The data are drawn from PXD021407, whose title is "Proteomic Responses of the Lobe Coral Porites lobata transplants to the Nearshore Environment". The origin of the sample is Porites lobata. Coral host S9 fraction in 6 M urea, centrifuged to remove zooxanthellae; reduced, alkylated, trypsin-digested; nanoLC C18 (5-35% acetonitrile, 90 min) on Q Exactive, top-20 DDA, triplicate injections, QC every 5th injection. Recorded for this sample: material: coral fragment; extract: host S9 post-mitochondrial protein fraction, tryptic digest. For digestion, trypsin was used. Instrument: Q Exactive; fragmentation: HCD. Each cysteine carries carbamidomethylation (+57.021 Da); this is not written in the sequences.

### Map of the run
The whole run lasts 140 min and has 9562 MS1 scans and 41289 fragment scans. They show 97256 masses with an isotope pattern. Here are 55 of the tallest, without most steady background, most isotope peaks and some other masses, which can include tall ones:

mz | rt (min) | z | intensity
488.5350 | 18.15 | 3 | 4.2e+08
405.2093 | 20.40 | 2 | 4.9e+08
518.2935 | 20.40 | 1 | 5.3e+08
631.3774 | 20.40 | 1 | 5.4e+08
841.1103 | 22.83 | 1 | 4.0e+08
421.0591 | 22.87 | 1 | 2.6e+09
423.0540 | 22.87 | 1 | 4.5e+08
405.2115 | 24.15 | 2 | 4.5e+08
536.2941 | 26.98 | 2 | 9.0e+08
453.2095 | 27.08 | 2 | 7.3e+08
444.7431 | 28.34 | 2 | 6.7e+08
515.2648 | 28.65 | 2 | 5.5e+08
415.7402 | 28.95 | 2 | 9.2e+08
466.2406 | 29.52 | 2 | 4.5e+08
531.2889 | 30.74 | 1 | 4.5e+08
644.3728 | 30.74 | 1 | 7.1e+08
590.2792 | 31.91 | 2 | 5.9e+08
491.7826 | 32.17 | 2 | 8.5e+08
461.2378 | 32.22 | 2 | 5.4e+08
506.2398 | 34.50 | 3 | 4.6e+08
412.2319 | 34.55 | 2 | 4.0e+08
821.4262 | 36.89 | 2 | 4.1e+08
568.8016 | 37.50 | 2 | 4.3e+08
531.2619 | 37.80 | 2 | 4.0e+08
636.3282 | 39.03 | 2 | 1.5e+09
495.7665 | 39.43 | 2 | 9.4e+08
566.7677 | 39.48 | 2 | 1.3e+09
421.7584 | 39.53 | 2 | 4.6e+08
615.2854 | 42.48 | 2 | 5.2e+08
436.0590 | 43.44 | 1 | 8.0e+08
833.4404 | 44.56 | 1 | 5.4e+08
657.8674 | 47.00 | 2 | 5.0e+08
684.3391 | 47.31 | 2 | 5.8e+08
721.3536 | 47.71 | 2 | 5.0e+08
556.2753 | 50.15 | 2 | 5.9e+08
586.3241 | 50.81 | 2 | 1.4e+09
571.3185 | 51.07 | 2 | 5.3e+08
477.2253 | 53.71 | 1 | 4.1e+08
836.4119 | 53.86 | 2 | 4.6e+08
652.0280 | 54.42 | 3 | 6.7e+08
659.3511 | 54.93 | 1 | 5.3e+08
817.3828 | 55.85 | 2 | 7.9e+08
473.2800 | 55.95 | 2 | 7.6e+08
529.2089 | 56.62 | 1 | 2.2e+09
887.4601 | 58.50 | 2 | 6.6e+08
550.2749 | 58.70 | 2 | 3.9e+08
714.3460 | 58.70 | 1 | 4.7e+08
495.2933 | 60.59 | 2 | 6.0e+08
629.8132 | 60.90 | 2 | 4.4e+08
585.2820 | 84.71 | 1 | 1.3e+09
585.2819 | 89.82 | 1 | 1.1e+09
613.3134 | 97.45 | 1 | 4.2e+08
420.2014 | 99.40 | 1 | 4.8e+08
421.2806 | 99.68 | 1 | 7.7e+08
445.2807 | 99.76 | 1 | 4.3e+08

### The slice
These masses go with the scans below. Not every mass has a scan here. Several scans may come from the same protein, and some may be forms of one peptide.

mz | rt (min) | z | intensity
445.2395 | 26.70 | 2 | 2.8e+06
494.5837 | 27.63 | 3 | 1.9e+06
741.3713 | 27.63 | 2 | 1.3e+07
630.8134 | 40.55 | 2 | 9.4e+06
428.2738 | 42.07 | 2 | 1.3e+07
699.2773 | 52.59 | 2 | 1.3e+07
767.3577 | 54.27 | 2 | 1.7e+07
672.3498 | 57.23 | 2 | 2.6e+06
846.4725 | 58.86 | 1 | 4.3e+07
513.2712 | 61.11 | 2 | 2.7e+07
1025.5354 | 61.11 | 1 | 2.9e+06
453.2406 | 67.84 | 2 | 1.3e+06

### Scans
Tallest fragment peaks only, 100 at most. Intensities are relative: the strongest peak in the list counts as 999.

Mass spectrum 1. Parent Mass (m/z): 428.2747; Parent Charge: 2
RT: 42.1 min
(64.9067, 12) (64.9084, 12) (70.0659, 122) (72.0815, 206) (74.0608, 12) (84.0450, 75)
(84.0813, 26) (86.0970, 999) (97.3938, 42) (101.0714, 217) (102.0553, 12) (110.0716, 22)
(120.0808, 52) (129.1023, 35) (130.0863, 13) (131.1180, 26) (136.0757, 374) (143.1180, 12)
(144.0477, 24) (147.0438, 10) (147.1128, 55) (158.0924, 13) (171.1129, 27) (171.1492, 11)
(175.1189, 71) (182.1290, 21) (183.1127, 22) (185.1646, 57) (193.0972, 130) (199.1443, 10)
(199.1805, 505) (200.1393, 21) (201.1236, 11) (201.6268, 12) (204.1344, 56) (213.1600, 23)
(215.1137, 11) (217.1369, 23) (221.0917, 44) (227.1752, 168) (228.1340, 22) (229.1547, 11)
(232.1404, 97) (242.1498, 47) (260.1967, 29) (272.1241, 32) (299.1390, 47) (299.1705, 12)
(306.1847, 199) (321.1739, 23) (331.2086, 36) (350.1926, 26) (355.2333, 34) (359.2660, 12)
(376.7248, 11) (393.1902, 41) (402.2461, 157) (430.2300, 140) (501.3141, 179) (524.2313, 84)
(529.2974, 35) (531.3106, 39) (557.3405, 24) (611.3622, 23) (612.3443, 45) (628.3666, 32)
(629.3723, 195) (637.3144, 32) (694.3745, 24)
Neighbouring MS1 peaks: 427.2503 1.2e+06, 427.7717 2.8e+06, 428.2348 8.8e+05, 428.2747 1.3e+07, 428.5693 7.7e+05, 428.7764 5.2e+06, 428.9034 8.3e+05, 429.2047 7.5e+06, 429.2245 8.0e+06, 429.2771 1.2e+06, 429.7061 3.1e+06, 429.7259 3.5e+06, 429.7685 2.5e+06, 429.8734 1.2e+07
Marked peaks:
175.1189 y1
232.1404 y2
331.2086 y3
402.2461 y4
201.6268 y4++
501.3141 y5
629.3723 y6
227.1752 b2
355.2333 b3
158.0924 y1-NH3
215.1137 y2-NH3
612.3443 y6-NH3
199.1805 a2
143.1180 VA-CO internal
171.1129 VA internal
200.1393 QV-CO internal
228.1340 QV internal
242.1498 LQ internal
299.1705 QVA internal
72.0815 imm V
84.0450 imm Q-NH3
86.0970 imm L/I
101.0714 imm Q
Suggested sequence: LLQVAVGR
Assignment confidence: 99%

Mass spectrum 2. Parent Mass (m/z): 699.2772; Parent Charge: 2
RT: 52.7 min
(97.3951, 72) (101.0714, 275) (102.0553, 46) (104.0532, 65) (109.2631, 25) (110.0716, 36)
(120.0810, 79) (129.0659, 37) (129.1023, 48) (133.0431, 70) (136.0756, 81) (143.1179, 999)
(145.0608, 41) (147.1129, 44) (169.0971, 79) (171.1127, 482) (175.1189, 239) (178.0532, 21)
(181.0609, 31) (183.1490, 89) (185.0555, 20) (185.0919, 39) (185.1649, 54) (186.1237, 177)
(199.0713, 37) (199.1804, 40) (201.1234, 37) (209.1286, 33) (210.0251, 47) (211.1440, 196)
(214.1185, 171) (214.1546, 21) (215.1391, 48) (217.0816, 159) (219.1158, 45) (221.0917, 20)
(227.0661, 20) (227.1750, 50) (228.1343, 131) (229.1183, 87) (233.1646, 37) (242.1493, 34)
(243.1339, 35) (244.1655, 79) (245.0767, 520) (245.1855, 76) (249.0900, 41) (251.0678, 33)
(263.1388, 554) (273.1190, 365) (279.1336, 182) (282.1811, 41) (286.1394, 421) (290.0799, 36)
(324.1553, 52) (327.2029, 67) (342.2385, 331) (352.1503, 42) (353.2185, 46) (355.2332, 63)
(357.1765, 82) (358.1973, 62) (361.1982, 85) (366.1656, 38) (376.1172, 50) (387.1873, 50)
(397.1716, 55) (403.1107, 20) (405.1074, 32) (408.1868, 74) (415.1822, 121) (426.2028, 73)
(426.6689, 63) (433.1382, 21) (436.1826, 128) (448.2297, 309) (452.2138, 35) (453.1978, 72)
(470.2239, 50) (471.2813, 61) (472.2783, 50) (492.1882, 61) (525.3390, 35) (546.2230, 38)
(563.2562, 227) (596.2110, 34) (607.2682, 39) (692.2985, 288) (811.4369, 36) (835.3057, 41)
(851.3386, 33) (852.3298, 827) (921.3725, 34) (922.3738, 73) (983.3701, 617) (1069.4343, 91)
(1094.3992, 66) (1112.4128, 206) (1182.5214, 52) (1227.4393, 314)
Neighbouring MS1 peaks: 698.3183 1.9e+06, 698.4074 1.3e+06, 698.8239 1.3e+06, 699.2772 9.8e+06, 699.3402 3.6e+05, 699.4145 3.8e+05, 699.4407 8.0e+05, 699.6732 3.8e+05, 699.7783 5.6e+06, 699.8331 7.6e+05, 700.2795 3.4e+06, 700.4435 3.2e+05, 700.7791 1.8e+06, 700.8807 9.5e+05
Marked peaks:
175.1189 y1
361.1982 y2
448.2297 y3
563.2562 y4
692.2985 y5
852.3298 y6
426.6689 y6++
983.3701 y7
492.1882 y7++
1112.4128 y8
1227.4393 y9
171.1127 b2
286.1394 b3
415.1822 b4
546.2230 b5
1094.3992 y8-H2O
397.1716 b4-H2O
143.1179 a2
387.1873 a4
201.1234 LD-CO internal
217.0816 DE-CO internal
227.0661 DE-H2O internal
229.1183 LD internal
245.0767 DE internal
290.0799 CE internal
376.1172 DEM internal
405.1074 CED internal
102.0553 imm E
104.0532 imm M
133.0431 imm C(cam)
Suggested sequence: GLDEMCEDSWR
Assignment confidence: 99%

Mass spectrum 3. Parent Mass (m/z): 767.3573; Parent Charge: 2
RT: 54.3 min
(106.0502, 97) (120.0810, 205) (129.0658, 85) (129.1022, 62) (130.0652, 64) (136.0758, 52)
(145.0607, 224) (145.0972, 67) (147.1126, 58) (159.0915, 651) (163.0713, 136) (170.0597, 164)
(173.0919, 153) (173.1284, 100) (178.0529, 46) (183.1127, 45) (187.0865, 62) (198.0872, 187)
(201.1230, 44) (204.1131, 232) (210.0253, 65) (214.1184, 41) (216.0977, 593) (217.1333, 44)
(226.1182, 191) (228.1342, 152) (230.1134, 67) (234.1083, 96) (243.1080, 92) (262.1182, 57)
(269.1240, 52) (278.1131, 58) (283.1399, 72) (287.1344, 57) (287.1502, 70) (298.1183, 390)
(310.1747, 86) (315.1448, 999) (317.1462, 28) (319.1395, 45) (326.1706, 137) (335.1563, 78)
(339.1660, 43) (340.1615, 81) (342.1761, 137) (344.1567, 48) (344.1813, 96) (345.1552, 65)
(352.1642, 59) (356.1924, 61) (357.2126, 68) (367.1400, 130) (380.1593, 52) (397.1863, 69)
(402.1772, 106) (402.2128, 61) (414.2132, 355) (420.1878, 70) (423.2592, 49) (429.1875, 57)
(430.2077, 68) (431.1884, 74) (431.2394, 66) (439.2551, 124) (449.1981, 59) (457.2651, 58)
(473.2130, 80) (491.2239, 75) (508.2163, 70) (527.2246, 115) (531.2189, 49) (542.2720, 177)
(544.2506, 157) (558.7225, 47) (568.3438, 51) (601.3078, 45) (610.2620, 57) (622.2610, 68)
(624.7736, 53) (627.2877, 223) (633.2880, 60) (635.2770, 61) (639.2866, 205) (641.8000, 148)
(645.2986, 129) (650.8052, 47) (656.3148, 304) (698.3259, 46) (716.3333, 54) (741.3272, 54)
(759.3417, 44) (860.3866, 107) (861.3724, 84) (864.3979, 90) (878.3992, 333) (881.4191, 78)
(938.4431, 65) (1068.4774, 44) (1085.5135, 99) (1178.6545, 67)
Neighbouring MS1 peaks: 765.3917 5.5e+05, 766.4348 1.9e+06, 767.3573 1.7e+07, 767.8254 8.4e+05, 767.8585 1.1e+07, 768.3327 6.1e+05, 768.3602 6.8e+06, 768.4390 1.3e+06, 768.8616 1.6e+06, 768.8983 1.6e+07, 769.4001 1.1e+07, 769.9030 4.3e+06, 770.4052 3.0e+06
Marked peaks:
106.0502 y1
163.0713 y2
234.1083 y3
335.1563 y4
449.1981 y5
878.3992 y9
315.1448 b2
414.2132 b3
542.2720 b4
656.3148 b5
881.4191 b7
938.4431 b8
1085.5135 b9
145.0607 y2-H2O
216.0977 y3-H2O
317.1462 y4-H2O
431.1884 y5-H2O
635.2770 y7-H2O
860.3866 y9-H2O
861.3724 y9-NH3
298.1183 b2-NH3
397.1863 b3-NH3
639.2866 b5-NH3
864.3979 b7-NH3
287.1502 a2
129.0658 AG internal
145.0972 TA-CO internal
173.0919 TA internal
226.1182 PQ internal
228.1342 QV internal
230.1134 TAG internal
243.1080 QN internal
262.1182 FN internal
269.1240 NTA-H2O internal
283.1399 PQG internal
287.1344 NTA internal
319.1395 GFN internal
340.1615 QNP internal
342.1761 VQN internal
344.1567 NTAG internal
356.1924 QVQ internal
420.1878 GFNT internal
430.2077 PQGF internal
544.2506 PQGFN internal
645.2986 PQGFNT internal
120.0810 imm F
159.0915 imm W
Suggested sequence: WQVQNPQGFNTAGS
Assignment confidence: 99%

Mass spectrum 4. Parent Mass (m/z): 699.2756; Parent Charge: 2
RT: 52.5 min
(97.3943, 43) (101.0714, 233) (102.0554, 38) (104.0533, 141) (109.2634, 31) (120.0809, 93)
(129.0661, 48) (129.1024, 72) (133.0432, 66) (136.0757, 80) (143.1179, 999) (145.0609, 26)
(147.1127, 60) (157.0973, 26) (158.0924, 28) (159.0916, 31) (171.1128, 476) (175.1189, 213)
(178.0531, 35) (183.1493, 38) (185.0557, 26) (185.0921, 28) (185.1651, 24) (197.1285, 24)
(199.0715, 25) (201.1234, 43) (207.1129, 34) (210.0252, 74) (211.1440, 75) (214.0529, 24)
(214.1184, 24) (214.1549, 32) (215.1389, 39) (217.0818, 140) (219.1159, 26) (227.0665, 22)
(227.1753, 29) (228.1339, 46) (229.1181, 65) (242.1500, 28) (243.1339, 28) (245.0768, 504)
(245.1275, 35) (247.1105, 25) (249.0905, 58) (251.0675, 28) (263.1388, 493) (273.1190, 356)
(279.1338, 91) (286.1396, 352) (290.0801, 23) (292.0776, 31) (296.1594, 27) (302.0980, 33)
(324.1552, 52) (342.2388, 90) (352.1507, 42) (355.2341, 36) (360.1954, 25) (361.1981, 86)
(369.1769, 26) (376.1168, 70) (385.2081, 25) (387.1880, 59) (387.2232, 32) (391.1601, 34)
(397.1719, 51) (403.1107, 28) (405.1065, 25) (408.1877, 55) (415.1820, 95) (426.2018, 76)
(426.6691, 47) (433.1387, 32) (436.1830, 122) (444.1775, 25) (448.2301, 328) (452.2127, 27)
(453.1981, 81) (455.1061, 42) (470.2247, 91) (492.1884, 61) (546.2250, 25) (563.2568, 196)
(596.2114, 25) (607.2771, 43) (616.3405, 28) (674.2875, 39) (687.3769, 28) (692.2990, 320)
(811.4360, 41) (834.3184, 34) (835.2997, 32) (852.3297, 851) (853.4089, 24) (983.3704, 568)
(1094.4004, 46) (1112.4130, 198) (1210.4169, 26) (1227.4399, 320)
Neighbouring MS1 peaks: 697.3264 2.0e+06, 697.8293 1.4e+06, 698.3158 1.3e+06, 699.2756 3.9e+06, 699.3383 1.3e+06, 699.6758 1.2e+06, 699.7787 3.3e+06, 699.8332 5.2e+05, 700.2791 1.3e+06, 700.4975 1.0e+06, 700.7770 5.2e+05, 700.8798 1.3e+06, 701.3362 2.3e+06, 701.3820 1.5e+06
Same precursor as scan 2 and at about the same time. The peaks in common include that scan's y4, y5, y6, y6++, y7, y7++, y8 and y9.
Marked peaks:
175.1189 y1
361.1981 y2
448.2301 y3
563.2568 y4
692.2990 y5
852.3297 y6
426.6691 y6++
983.3704 y7
492.1884 y7++
1112.4130 y8
1227.4399 y9
171.1128 b2
286.1396 b3
415.1820 b4
546.2250 b5
835.2997 b7
158.0924 y1-NH3
674.2875 y5-H2O
834.3184 y6-H2O
1094.4004 y8-H2O
1210.4169 y9-NH3
397.1719 b4-H2O
143.1179 a2
387.1880 a4
201.1234 LD-CO internal
217.0818 DE-CO internal
227.0665 DE-H2O internal
229.1181 LD internal
245.0768 DE internal
290.0801 CE internal
292.0776 MC internal
376.1168 DEM internal
405.1065 CED internal
102.0554 imm E
104.0533 imm M
133.0432 imm C(cam)
159.0916 imm W
Suggested sequence: GLDEMCEDSWR
Assignment confidence: 99%

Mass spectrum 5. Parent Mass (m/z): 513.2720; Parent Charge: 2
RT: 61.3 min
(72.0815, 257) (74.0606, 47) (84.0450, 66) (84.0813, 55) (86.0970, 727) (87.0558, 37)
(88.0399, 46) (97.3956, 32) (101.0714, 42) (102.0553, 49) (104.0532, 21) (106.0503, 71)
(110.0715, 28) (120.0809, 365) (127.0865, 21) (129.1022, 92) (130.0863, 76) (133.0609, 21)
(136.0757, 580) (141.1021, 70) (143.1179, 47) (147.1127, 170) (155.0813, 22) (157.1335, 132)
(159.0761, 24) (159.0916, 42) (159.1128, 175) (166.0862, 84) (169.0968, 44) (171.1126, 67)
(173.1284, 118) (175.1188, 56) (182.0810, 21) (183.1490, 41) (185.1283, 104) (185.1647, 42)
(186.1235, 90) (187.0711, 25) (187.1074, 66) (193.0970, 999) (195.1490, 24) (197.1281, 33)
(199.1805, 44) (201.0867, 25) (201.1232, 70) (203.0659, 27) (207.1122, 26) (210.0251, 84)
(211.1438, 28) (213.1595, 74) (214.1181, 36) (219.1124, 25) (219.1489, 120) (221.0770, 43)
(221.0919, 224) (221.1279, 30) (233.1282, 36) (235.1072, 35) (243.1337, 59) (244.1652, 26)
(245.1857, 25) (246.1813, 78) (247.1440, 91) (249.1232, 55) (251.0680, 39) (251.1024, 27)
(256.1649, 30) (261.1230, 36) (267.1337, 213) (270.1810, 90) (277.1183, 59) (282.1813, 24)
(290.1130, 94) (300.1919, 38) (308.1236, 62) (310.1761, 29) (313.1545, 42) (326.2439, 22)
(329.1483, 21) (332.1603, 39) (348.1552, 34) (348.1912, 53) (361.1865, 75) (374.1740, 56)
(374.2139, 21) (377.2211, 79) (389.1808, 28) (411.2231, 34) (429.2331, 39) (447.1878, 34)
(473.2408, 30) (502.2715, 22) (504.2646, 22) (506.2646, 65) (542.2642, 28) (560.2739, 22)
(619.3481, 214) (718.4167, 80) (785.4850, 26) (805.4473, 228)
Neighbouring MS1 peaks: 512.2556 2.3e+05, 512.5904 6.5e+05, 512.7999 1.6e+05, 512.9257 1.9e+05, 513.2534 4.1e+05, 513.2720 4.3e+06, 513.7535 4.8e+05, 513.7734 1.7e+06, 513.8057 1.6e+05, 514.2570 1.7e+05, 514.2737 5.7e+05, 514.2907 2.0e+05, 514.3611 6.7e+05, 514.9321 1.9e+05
Marked peaks:
147.1127 y1
246.1813 y2
377.2211 y3
506.2646 y4
619.3481 y5
310.1761 y5++
718.4167 y6
805.4473 y7
221.0919 b2
308.1236 b3
129.1022 y1-H2O
130.0863 y1-NH3
290.1130 b3-H2O
389.1808 b4-H2O
193.0970 a2
504.2646 p-H2O++
159.1128 SV-CO internal
169.0968 SV-H2O internal
185.1647 VL-CO internal
187.1074 SV internal
213.1595 VL internal
243.1337 LE internal
251.1024 YS internal
282.1813 SVL-H2O internal
300.1919 SVL internal
374.1740 LEM internal
429.2331 SVLE internal
473.2408 VLEM internal
72.0815 imm V
84.0450 imm E-H2O
84.0813 imm K-NH3
86.0970 imm L/I
102.0553 imm E
104.0532 imm M
136.0757 imm Y
Suggested sequence: GYSVLEMVK
Assignment confidence: 99%

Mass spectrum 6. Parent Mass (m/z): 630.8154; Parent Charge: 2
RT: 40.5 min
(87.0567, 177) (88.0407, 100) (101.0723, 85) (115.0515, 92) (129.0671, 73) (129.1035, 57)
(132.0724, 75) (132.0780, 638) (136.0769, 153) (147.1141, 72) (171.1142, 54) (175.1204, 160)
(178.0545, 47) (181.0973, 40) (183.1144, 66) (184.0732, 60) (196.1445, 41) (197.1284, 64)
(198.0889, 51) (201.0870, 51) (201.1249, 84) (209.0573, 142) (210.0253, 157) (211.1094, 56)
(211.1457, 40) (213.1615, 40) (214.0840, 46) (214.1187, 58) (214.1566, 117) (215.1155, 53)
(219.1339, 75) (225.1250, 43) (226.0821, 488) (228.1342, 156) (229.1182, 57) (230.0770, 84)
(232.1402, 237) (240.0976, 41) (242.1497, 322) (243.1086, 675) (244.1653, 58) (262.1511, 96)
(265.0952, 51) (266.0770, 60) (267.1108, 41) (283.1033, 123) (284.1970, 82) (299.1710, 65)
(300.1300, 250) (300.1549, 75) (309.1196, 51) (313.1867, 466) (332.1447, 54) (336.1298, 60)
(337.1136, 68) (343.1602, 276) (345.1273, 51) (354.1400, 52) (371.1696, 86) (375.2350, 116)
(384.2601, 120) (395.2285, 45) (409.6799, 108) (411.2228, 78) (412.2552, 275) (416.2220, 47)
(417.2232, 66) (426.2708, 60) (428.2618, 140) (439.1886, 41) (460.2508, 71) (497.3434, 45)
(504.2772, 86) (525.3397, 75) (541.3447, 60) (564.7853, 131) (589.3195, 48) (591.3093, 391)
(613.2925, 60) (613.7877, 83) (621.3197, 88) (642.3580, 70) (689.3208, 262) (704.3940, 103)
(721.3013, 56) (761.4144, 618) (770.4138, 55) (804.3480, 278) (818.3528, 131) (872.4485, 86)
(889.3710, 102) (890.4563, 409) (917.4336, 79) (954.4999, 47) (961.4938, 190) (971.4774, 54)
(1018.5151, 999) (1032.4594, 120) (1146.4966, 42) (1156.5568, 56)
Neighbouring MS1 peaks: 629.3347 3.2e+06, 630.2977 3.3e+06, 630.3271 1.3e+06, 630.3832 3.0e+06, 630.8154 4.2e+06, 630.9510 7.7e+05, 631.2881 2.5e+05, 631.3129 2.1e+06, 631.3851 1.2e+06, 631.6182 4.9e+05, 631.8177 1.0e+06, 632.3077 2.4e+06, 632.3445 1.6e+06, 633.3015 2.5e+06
Marked peaks:
175.1204 y1
262.1511 y2
375.2350 y3
504.2772 y4
591.3093 y5
704.3940 y6
761.4144 y7
890.4563 y8
961.4938 y9
1018.5151 y10
243.1086 b2
300.1300 b3
371.1696 b4
872.4485 y8-H2O
564.7853 y11-H2O++
226.0821 b2-NH3
283.1033 b3-NH3
354.1400 b4-NH3
87.0567 a1
215.1155 a2
129.0671 GA internal
171.1142 GL internal
183.1144 LS-H2O internal
201.0870 AE internal
201.1249 LS internal
300.1549 EGL internal
101.0723 imm Q
Suggested sequence: NQGAEGLSELSR
Assignment confidence: 99%

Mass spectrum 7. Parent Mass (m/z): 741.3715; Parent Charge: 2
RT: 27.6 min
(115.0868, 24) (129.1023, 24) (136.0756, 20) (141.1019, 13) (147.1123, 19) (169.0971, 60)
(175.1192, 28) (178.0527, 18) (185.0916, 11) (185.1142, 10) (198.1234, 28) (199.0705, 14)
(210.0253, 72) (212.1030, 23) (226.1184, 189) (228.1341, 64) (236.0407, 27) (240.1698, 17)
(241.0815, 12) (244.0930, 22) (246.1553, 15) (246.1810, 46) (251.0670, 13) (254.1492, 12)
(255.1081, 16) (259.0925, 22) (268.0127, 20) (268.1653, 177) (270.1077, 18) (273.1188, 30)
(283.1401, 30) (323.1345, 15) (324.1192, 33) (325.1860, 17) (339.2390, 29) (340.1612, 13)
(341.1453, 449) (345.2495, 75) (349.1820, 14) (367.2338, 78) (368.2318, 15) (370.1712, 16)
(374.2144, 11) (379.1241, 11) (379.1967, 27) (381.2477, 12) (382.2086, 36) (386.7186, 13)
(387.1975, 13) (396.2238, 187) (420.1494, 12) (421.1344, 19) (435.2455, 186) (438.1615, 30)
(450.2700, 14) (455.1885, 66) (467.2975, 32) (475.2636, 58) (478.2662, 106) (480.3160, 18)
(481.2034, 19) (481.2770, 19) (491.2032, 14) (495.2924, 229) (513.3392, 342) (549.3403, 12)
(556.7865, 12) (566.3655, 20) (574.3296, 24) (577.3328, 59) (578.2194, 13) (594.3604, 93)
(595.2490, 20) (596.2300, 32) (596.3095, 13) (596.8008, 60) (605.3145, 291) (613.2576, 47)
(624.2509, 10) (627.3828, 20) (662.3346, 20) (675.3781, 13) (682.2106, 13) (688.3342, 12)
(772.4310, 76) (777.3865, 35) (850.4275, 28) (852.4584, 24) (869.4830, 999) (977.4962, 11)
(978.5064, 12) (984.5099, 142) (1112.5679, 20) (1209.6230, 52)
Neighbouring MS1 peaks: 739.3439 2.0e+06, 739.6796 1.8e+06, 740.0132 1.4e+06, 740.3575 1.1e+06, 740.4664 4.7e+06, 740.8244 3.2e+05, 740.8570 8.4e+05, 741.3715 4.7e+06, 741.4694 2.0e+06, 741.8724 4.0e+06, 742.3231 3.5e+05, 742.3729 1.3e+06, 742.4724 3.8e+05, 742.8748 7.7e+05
Marked peaks:
175.1192 y1
246.1553 y2
374.2144 y3
475.2636 y4
574.3296 y5
675.3781 y6
772.4310 y7
386.7186 y7++
869.4830 y8
435.2455 y8++
984.5099 y9
1112.5679 y10
556.7865 y10++
1209.6230 y11
605.3145 y11++
662.3346 y12++
273.1188 b3
370.1712 b4
613.2576 b6
852.4584 y8-NH3
596.3095 y11-H2O++
596.8008 y11-NH3++
255.1081 b3-H2O
481.2034 b5-NH3
595.2490 b6-H2O
596.2300 b6-NH3
198.1234 PQ-CO internal
212.1030 NP internal
226.1184 PQ internal
244.0930 QD internal
340.1612 NPQ internal
341.1453 PQD internal
455.1885 NPQD internal
Suggested sequence: ASNPQDPPTVTQAR
Assignment confidence: 99%

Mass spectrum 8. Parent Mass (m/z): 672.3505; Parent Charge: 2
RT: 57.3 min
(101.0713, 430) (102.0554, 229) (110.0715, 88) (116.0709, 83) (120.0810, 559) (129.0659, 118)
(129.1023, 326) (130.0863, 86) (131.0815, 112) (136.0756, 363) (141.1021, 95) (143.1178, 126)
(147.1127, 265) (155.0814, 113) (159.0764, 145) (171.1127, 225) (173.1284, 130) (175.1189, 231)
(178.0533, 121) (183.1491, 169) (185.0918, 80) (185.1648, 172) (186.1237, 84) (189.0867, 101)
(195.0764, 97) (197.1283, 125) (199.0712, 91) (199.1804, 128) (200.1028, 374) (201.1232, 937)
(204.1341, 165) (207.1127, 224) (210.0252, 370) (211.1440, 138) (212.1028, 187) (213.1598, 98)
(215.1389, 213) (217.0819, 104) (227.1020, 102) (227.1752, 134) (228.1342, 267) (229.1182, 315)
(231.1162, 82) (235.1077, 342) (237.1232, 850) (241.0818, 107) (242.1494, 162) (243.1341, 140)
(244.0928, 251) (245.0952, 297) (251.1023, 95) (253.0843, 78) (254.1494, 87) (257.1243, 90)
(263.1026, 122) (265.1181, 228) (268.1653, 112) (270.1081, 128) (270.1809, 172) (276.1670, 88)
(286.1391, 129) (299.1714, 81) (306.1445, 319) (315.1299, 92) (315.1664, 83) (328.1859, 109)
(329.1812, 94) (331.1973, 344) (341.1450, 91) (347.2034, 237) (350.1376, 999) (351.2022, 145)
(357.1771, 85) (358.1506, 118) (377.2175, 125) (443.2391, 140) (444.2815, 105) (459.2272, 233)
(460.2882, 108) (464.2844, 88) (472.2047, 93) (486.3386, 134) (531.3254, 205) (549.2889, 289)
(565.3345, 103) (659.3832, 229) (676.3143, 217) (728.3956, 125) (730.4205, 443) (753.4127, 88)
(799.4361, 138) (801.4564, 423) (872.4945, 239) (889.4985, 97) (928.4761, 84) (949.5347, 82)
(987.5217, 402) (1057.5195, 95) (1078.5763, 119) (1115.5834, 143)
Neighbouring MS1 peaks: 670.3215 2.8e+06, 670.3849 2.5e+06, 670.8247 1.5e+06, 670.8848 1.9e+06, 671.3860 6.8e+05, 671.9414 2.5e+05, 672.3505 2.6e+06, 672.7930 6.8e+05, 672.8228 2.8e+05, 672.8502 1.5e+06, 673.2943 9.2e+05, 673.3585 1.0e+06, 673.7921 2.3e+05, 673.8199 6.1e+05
Marked peaks:
175.1189 y1
276.1670 y2
347.2034 y3
460.2882 y4
531.3254 y5
659.3832 y6
730.4205 y7
801.4564 y8
872.4945 y9
987.5217 y10
1115.5834 y11
229.1182 b2
357.1771 b3
472.2047 b4
549.2889 y11-H2O++
201.1232 a2
329.1812 a3
315.1299 QDA internal
101.0713 imm Q
Suggested sequence: DIQDAAAQALATR
Assignment confidence: 99%

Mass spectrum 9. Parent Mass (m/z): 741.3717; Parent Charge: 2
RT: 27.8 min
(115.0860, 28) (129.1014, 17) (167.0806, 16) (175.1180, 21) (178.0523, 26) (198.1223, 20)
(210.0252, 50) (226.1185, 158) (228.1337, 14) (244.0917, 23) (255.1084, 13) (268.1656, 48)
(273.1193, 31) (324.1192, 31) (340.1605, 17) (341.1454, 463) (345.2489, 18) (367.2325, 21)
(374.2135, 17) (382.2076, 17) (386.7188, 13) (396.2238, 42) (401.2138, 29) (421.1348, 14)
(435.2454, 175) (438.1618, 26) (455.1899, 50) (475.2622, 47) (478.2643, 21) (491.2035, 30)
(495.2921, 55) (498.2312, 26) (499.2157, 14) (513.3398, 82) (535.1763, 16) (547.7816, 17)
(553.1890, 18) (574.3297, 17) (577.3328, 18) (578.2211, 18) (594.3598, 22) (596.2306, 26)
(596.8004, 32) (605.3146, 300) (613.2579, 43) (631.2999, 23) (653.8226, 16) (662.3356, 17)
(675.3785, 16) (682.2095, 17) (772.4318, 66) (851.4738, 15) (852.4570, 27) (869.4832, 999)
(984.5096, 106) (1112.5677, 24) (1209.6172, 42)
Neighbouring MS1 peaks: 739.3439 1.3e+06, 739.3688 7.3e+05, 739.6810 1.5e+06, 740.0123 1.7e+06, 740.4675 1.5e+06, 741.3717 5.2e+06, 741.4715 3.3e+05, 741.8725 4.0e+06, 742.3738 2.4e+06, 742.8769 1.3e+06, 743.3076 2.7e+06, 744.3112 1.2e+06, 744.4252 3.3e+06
Same precursor as scan 7 and at about the same time. Shared peaks include scan 7's y7++, y8, y8++, y9, y10, y11, y11++ and y12++.
Marked peaks:
175.1180 y1
374.2135 y3
475.2622 y4
574.3297 y5
675.3785 y6
772.4318 y7
386.7188 y7++
869.4832 y8
435.2454 y8++
984.5096 y9
1112.5677 y10
1209.6172 y11
605.3146 y11++
662.3356 y12++
273.1193 b3
498.2312 b5
613.2579 b6
851.4738 y8-H2O
852.4570 y8-NH3
547.7816 y10-H2O++
596.8004 y11-NH3++
653.8226 y12-NH3++
255.1084 b3-H2O
596.2306 b6-NH3
198.1223 PQ-CO internal
226.1185 PQ internal
244.0917 QD internal
340.1605 NPQ internal
341.1454 PQD internal
455.1899 NPQD internal
Suggested sequence: ASNPQDPPTVTQAR
Assignment confidence: 99%

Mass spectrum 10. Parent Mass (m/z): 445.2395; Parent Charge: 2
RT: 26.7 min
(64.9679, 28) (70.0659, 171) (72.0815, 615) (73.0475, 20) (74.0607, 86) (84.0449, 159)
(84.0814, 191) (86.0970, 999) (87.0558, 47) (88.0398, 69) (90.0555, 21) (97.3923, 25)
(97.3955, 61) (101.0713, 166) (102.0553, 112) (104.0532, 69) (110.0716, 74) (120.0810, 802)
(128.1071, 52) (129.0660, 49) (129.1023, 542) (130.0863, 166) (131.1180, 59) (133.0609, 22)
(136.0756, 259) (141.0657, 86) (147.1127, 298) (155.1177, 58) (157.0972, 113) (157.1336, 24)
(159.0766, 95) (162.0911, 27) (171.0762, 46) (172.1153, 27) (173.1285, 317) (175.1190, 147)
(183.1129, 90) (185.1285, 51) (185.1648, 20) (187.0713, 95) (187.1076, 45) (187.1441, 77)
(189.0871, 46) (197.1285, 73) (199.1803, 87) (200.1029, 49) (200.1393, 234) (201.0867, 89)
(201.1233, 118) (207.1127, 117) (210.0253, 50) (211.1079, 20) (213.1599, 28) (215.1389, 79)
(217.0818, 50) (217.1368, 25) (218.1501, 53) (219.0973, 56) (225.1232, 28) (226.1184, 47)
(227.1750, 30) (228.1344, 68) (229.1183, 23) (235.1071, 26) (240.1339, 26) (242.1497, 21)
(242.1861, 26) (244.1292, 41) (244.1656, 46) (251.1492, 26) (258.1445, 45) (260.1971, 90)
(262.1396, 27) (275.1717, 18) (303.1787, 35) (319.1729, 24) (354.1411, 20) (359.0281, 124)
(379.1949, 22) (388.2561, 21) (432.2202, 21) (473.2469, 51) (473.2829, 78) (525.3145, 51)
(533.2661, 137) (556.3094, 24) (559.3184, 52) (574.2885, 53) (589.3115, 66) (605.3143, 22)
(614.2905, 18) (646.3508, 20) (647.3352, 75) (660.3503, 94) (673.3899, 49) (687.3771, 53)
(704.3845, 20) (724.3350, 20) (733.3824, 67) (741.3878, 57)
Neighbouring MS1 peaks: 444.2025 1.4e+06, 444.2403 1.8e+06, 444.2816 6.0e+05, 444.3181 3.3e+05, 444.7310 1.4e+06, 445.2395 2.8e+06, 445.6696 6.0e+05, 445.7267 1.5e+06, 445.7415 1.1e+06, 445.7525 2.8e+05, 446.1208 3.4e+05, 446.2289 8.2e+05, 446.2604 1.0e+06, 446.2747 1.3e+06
Marked peaks:
175.1190 y1
303.1787 y2
432.2202 y3
533.2661 y4
646.3508 y5
733.3824 y6
157.0972 b2
244.1292 b3
226.1184 b3-H2O
129.1023 a2
72.0815 imm V
74.0607 imm T
84.0449 imm E-H2O
86.0970 imm L/I
101.0713 imm Q
102.0553 imm E
Suggested sequence: GVSITEQR
Assignment confidence: 75%

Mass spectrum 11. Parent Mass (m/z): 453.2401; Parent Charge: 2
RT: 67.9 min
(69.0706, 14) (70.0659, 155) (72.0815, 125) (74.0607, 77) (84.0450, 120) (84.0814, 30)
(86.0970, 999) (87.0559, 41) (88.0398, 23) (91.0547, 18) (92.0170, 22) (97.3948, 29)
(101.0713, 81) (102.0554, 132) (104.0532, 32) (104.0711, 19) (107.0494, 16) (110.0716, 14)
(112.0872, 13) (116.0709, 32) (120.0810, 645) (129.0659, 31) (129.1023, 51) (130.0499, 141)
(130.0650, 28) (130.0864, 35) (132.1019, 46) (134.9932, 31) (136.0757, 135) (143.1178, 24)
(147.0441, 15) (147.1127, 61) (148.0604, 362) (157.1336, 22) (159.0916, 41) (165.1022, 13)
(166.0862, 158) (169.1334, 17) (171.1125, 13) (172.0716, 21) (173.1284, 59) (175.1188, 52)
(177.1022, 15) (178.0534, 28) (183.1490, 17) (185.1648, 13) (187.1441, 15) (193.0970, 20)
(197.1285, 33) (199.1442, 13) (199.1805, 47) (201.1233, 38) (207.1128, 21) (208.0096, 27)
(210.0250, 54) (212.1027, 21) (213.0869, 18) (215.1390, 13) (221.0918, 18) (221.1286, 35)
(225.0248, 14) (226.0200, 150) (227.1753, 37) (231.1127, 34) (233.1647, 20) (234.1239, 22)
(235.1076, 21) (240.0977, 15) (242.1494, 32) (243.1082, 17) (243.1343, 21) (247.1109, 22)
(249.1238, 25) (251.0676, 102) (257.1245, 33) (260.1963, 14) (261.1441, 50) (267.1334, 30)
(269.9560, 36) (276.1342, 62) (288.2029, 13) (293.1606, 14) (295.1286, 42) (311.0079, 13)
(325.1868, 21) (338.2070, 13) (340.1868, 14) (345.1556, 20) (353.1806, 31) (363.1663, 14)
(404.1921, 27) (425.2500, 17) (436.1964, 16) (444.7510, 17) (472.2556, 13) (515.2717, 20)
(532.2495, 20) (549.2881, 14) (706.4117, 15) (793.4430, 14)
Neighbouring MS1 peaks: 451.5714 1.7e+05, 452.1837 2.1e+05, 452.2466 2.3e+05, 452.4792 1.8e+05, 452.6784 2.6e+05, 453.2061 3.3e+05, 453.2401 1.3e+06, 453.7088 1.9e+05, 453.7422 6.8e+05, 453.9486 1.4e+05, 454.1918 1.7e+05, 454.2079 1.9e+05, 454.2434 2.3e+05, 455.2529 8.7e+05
Marked peaks:
148.0604 y1
261.1441 y2
129.0659 b2
276.1342 b3
404.1921 b4
532.2495 b5
130.0499 y1-H2O
243.1343 y2-H2O
101.0713 a2
199.1805 LL-CO internal
227.1753 LL internal
242.1494 QL internal
257.1245 QQ internal
84.0450 imm E-H2O
86.0970 imm L/I
102.0554 imm E
120.0810 imm F
Suggested sequence: GAFQQLLE
Assignment confidence: 65%

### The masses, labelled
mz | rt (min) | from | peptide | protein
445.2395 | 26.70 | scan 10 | GVSITEQR (uncertain) | Nck-associated protein 1 (A0ABN8QXC9), if the peptide is right
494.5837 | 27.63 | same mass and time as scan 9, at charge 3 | ASNPQDPPTVTQAR | Dipeptidyl peptidase 2 (A0ABN8QLG2)
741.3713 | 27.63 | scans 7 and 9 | ASNPQDPPTVTQAR | Dipeptidyl peptidase 2 (A0ABN8QLG2)
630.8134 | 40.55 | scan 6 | NQGAEGLSELSR | Dipeptidyl peptidase 2 (A0ABN8QLG2)
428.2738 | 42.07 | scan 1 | LLQVAVGR | UDP-glucose 4-epimerase (A0ABN8NIF9)
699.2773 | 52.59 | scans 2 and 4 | GLDEMCEDSWR | UDP-glucose 4-epimerase (A0ABN8NIF9)
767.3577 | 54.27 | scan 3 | WQVQNPQGFNTAGS | UDP-glucose 4-epimerase (A0ABN8NIF9)
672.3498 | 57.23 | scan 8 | DIQDAAAQALATR | Nck-associated protein 1 (A0ABN8QXC9)
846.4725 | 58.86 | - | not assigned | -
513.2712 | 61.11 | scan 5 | GYSVLEMVK | UDP-glucose 4-epimerase (A0ABN8NIF9)
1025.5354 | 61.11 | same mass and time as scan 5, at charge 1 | GYSVLEMVK | UDP-glucose 4-epimerase (A0ABN8NIF9)
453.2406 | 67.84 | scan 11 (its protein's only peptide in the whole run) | GAFQQLLE (uncertain) | DSBA-like thioredoxin domain-containing protein (A0ABN8PQF6), if the peptide is right (rests on one peptide)

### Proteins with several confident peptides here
- Scans 1, 2, 3, 4 and 5: 4 peptides of UDP-glucose 4-epimerase (PLOB_00017702, A0ABN8NIF9). These scans cover residues 208-215, 270-278 and 321-345 of its 345 residues.
- Scans 6, 7 and 9: 2 peptides of Dipeptidyl peptidase 2 (PLOB_00007342, A0ABN8QLG2). These scans cover residues 224-235 and 444-457 of its 469 residues.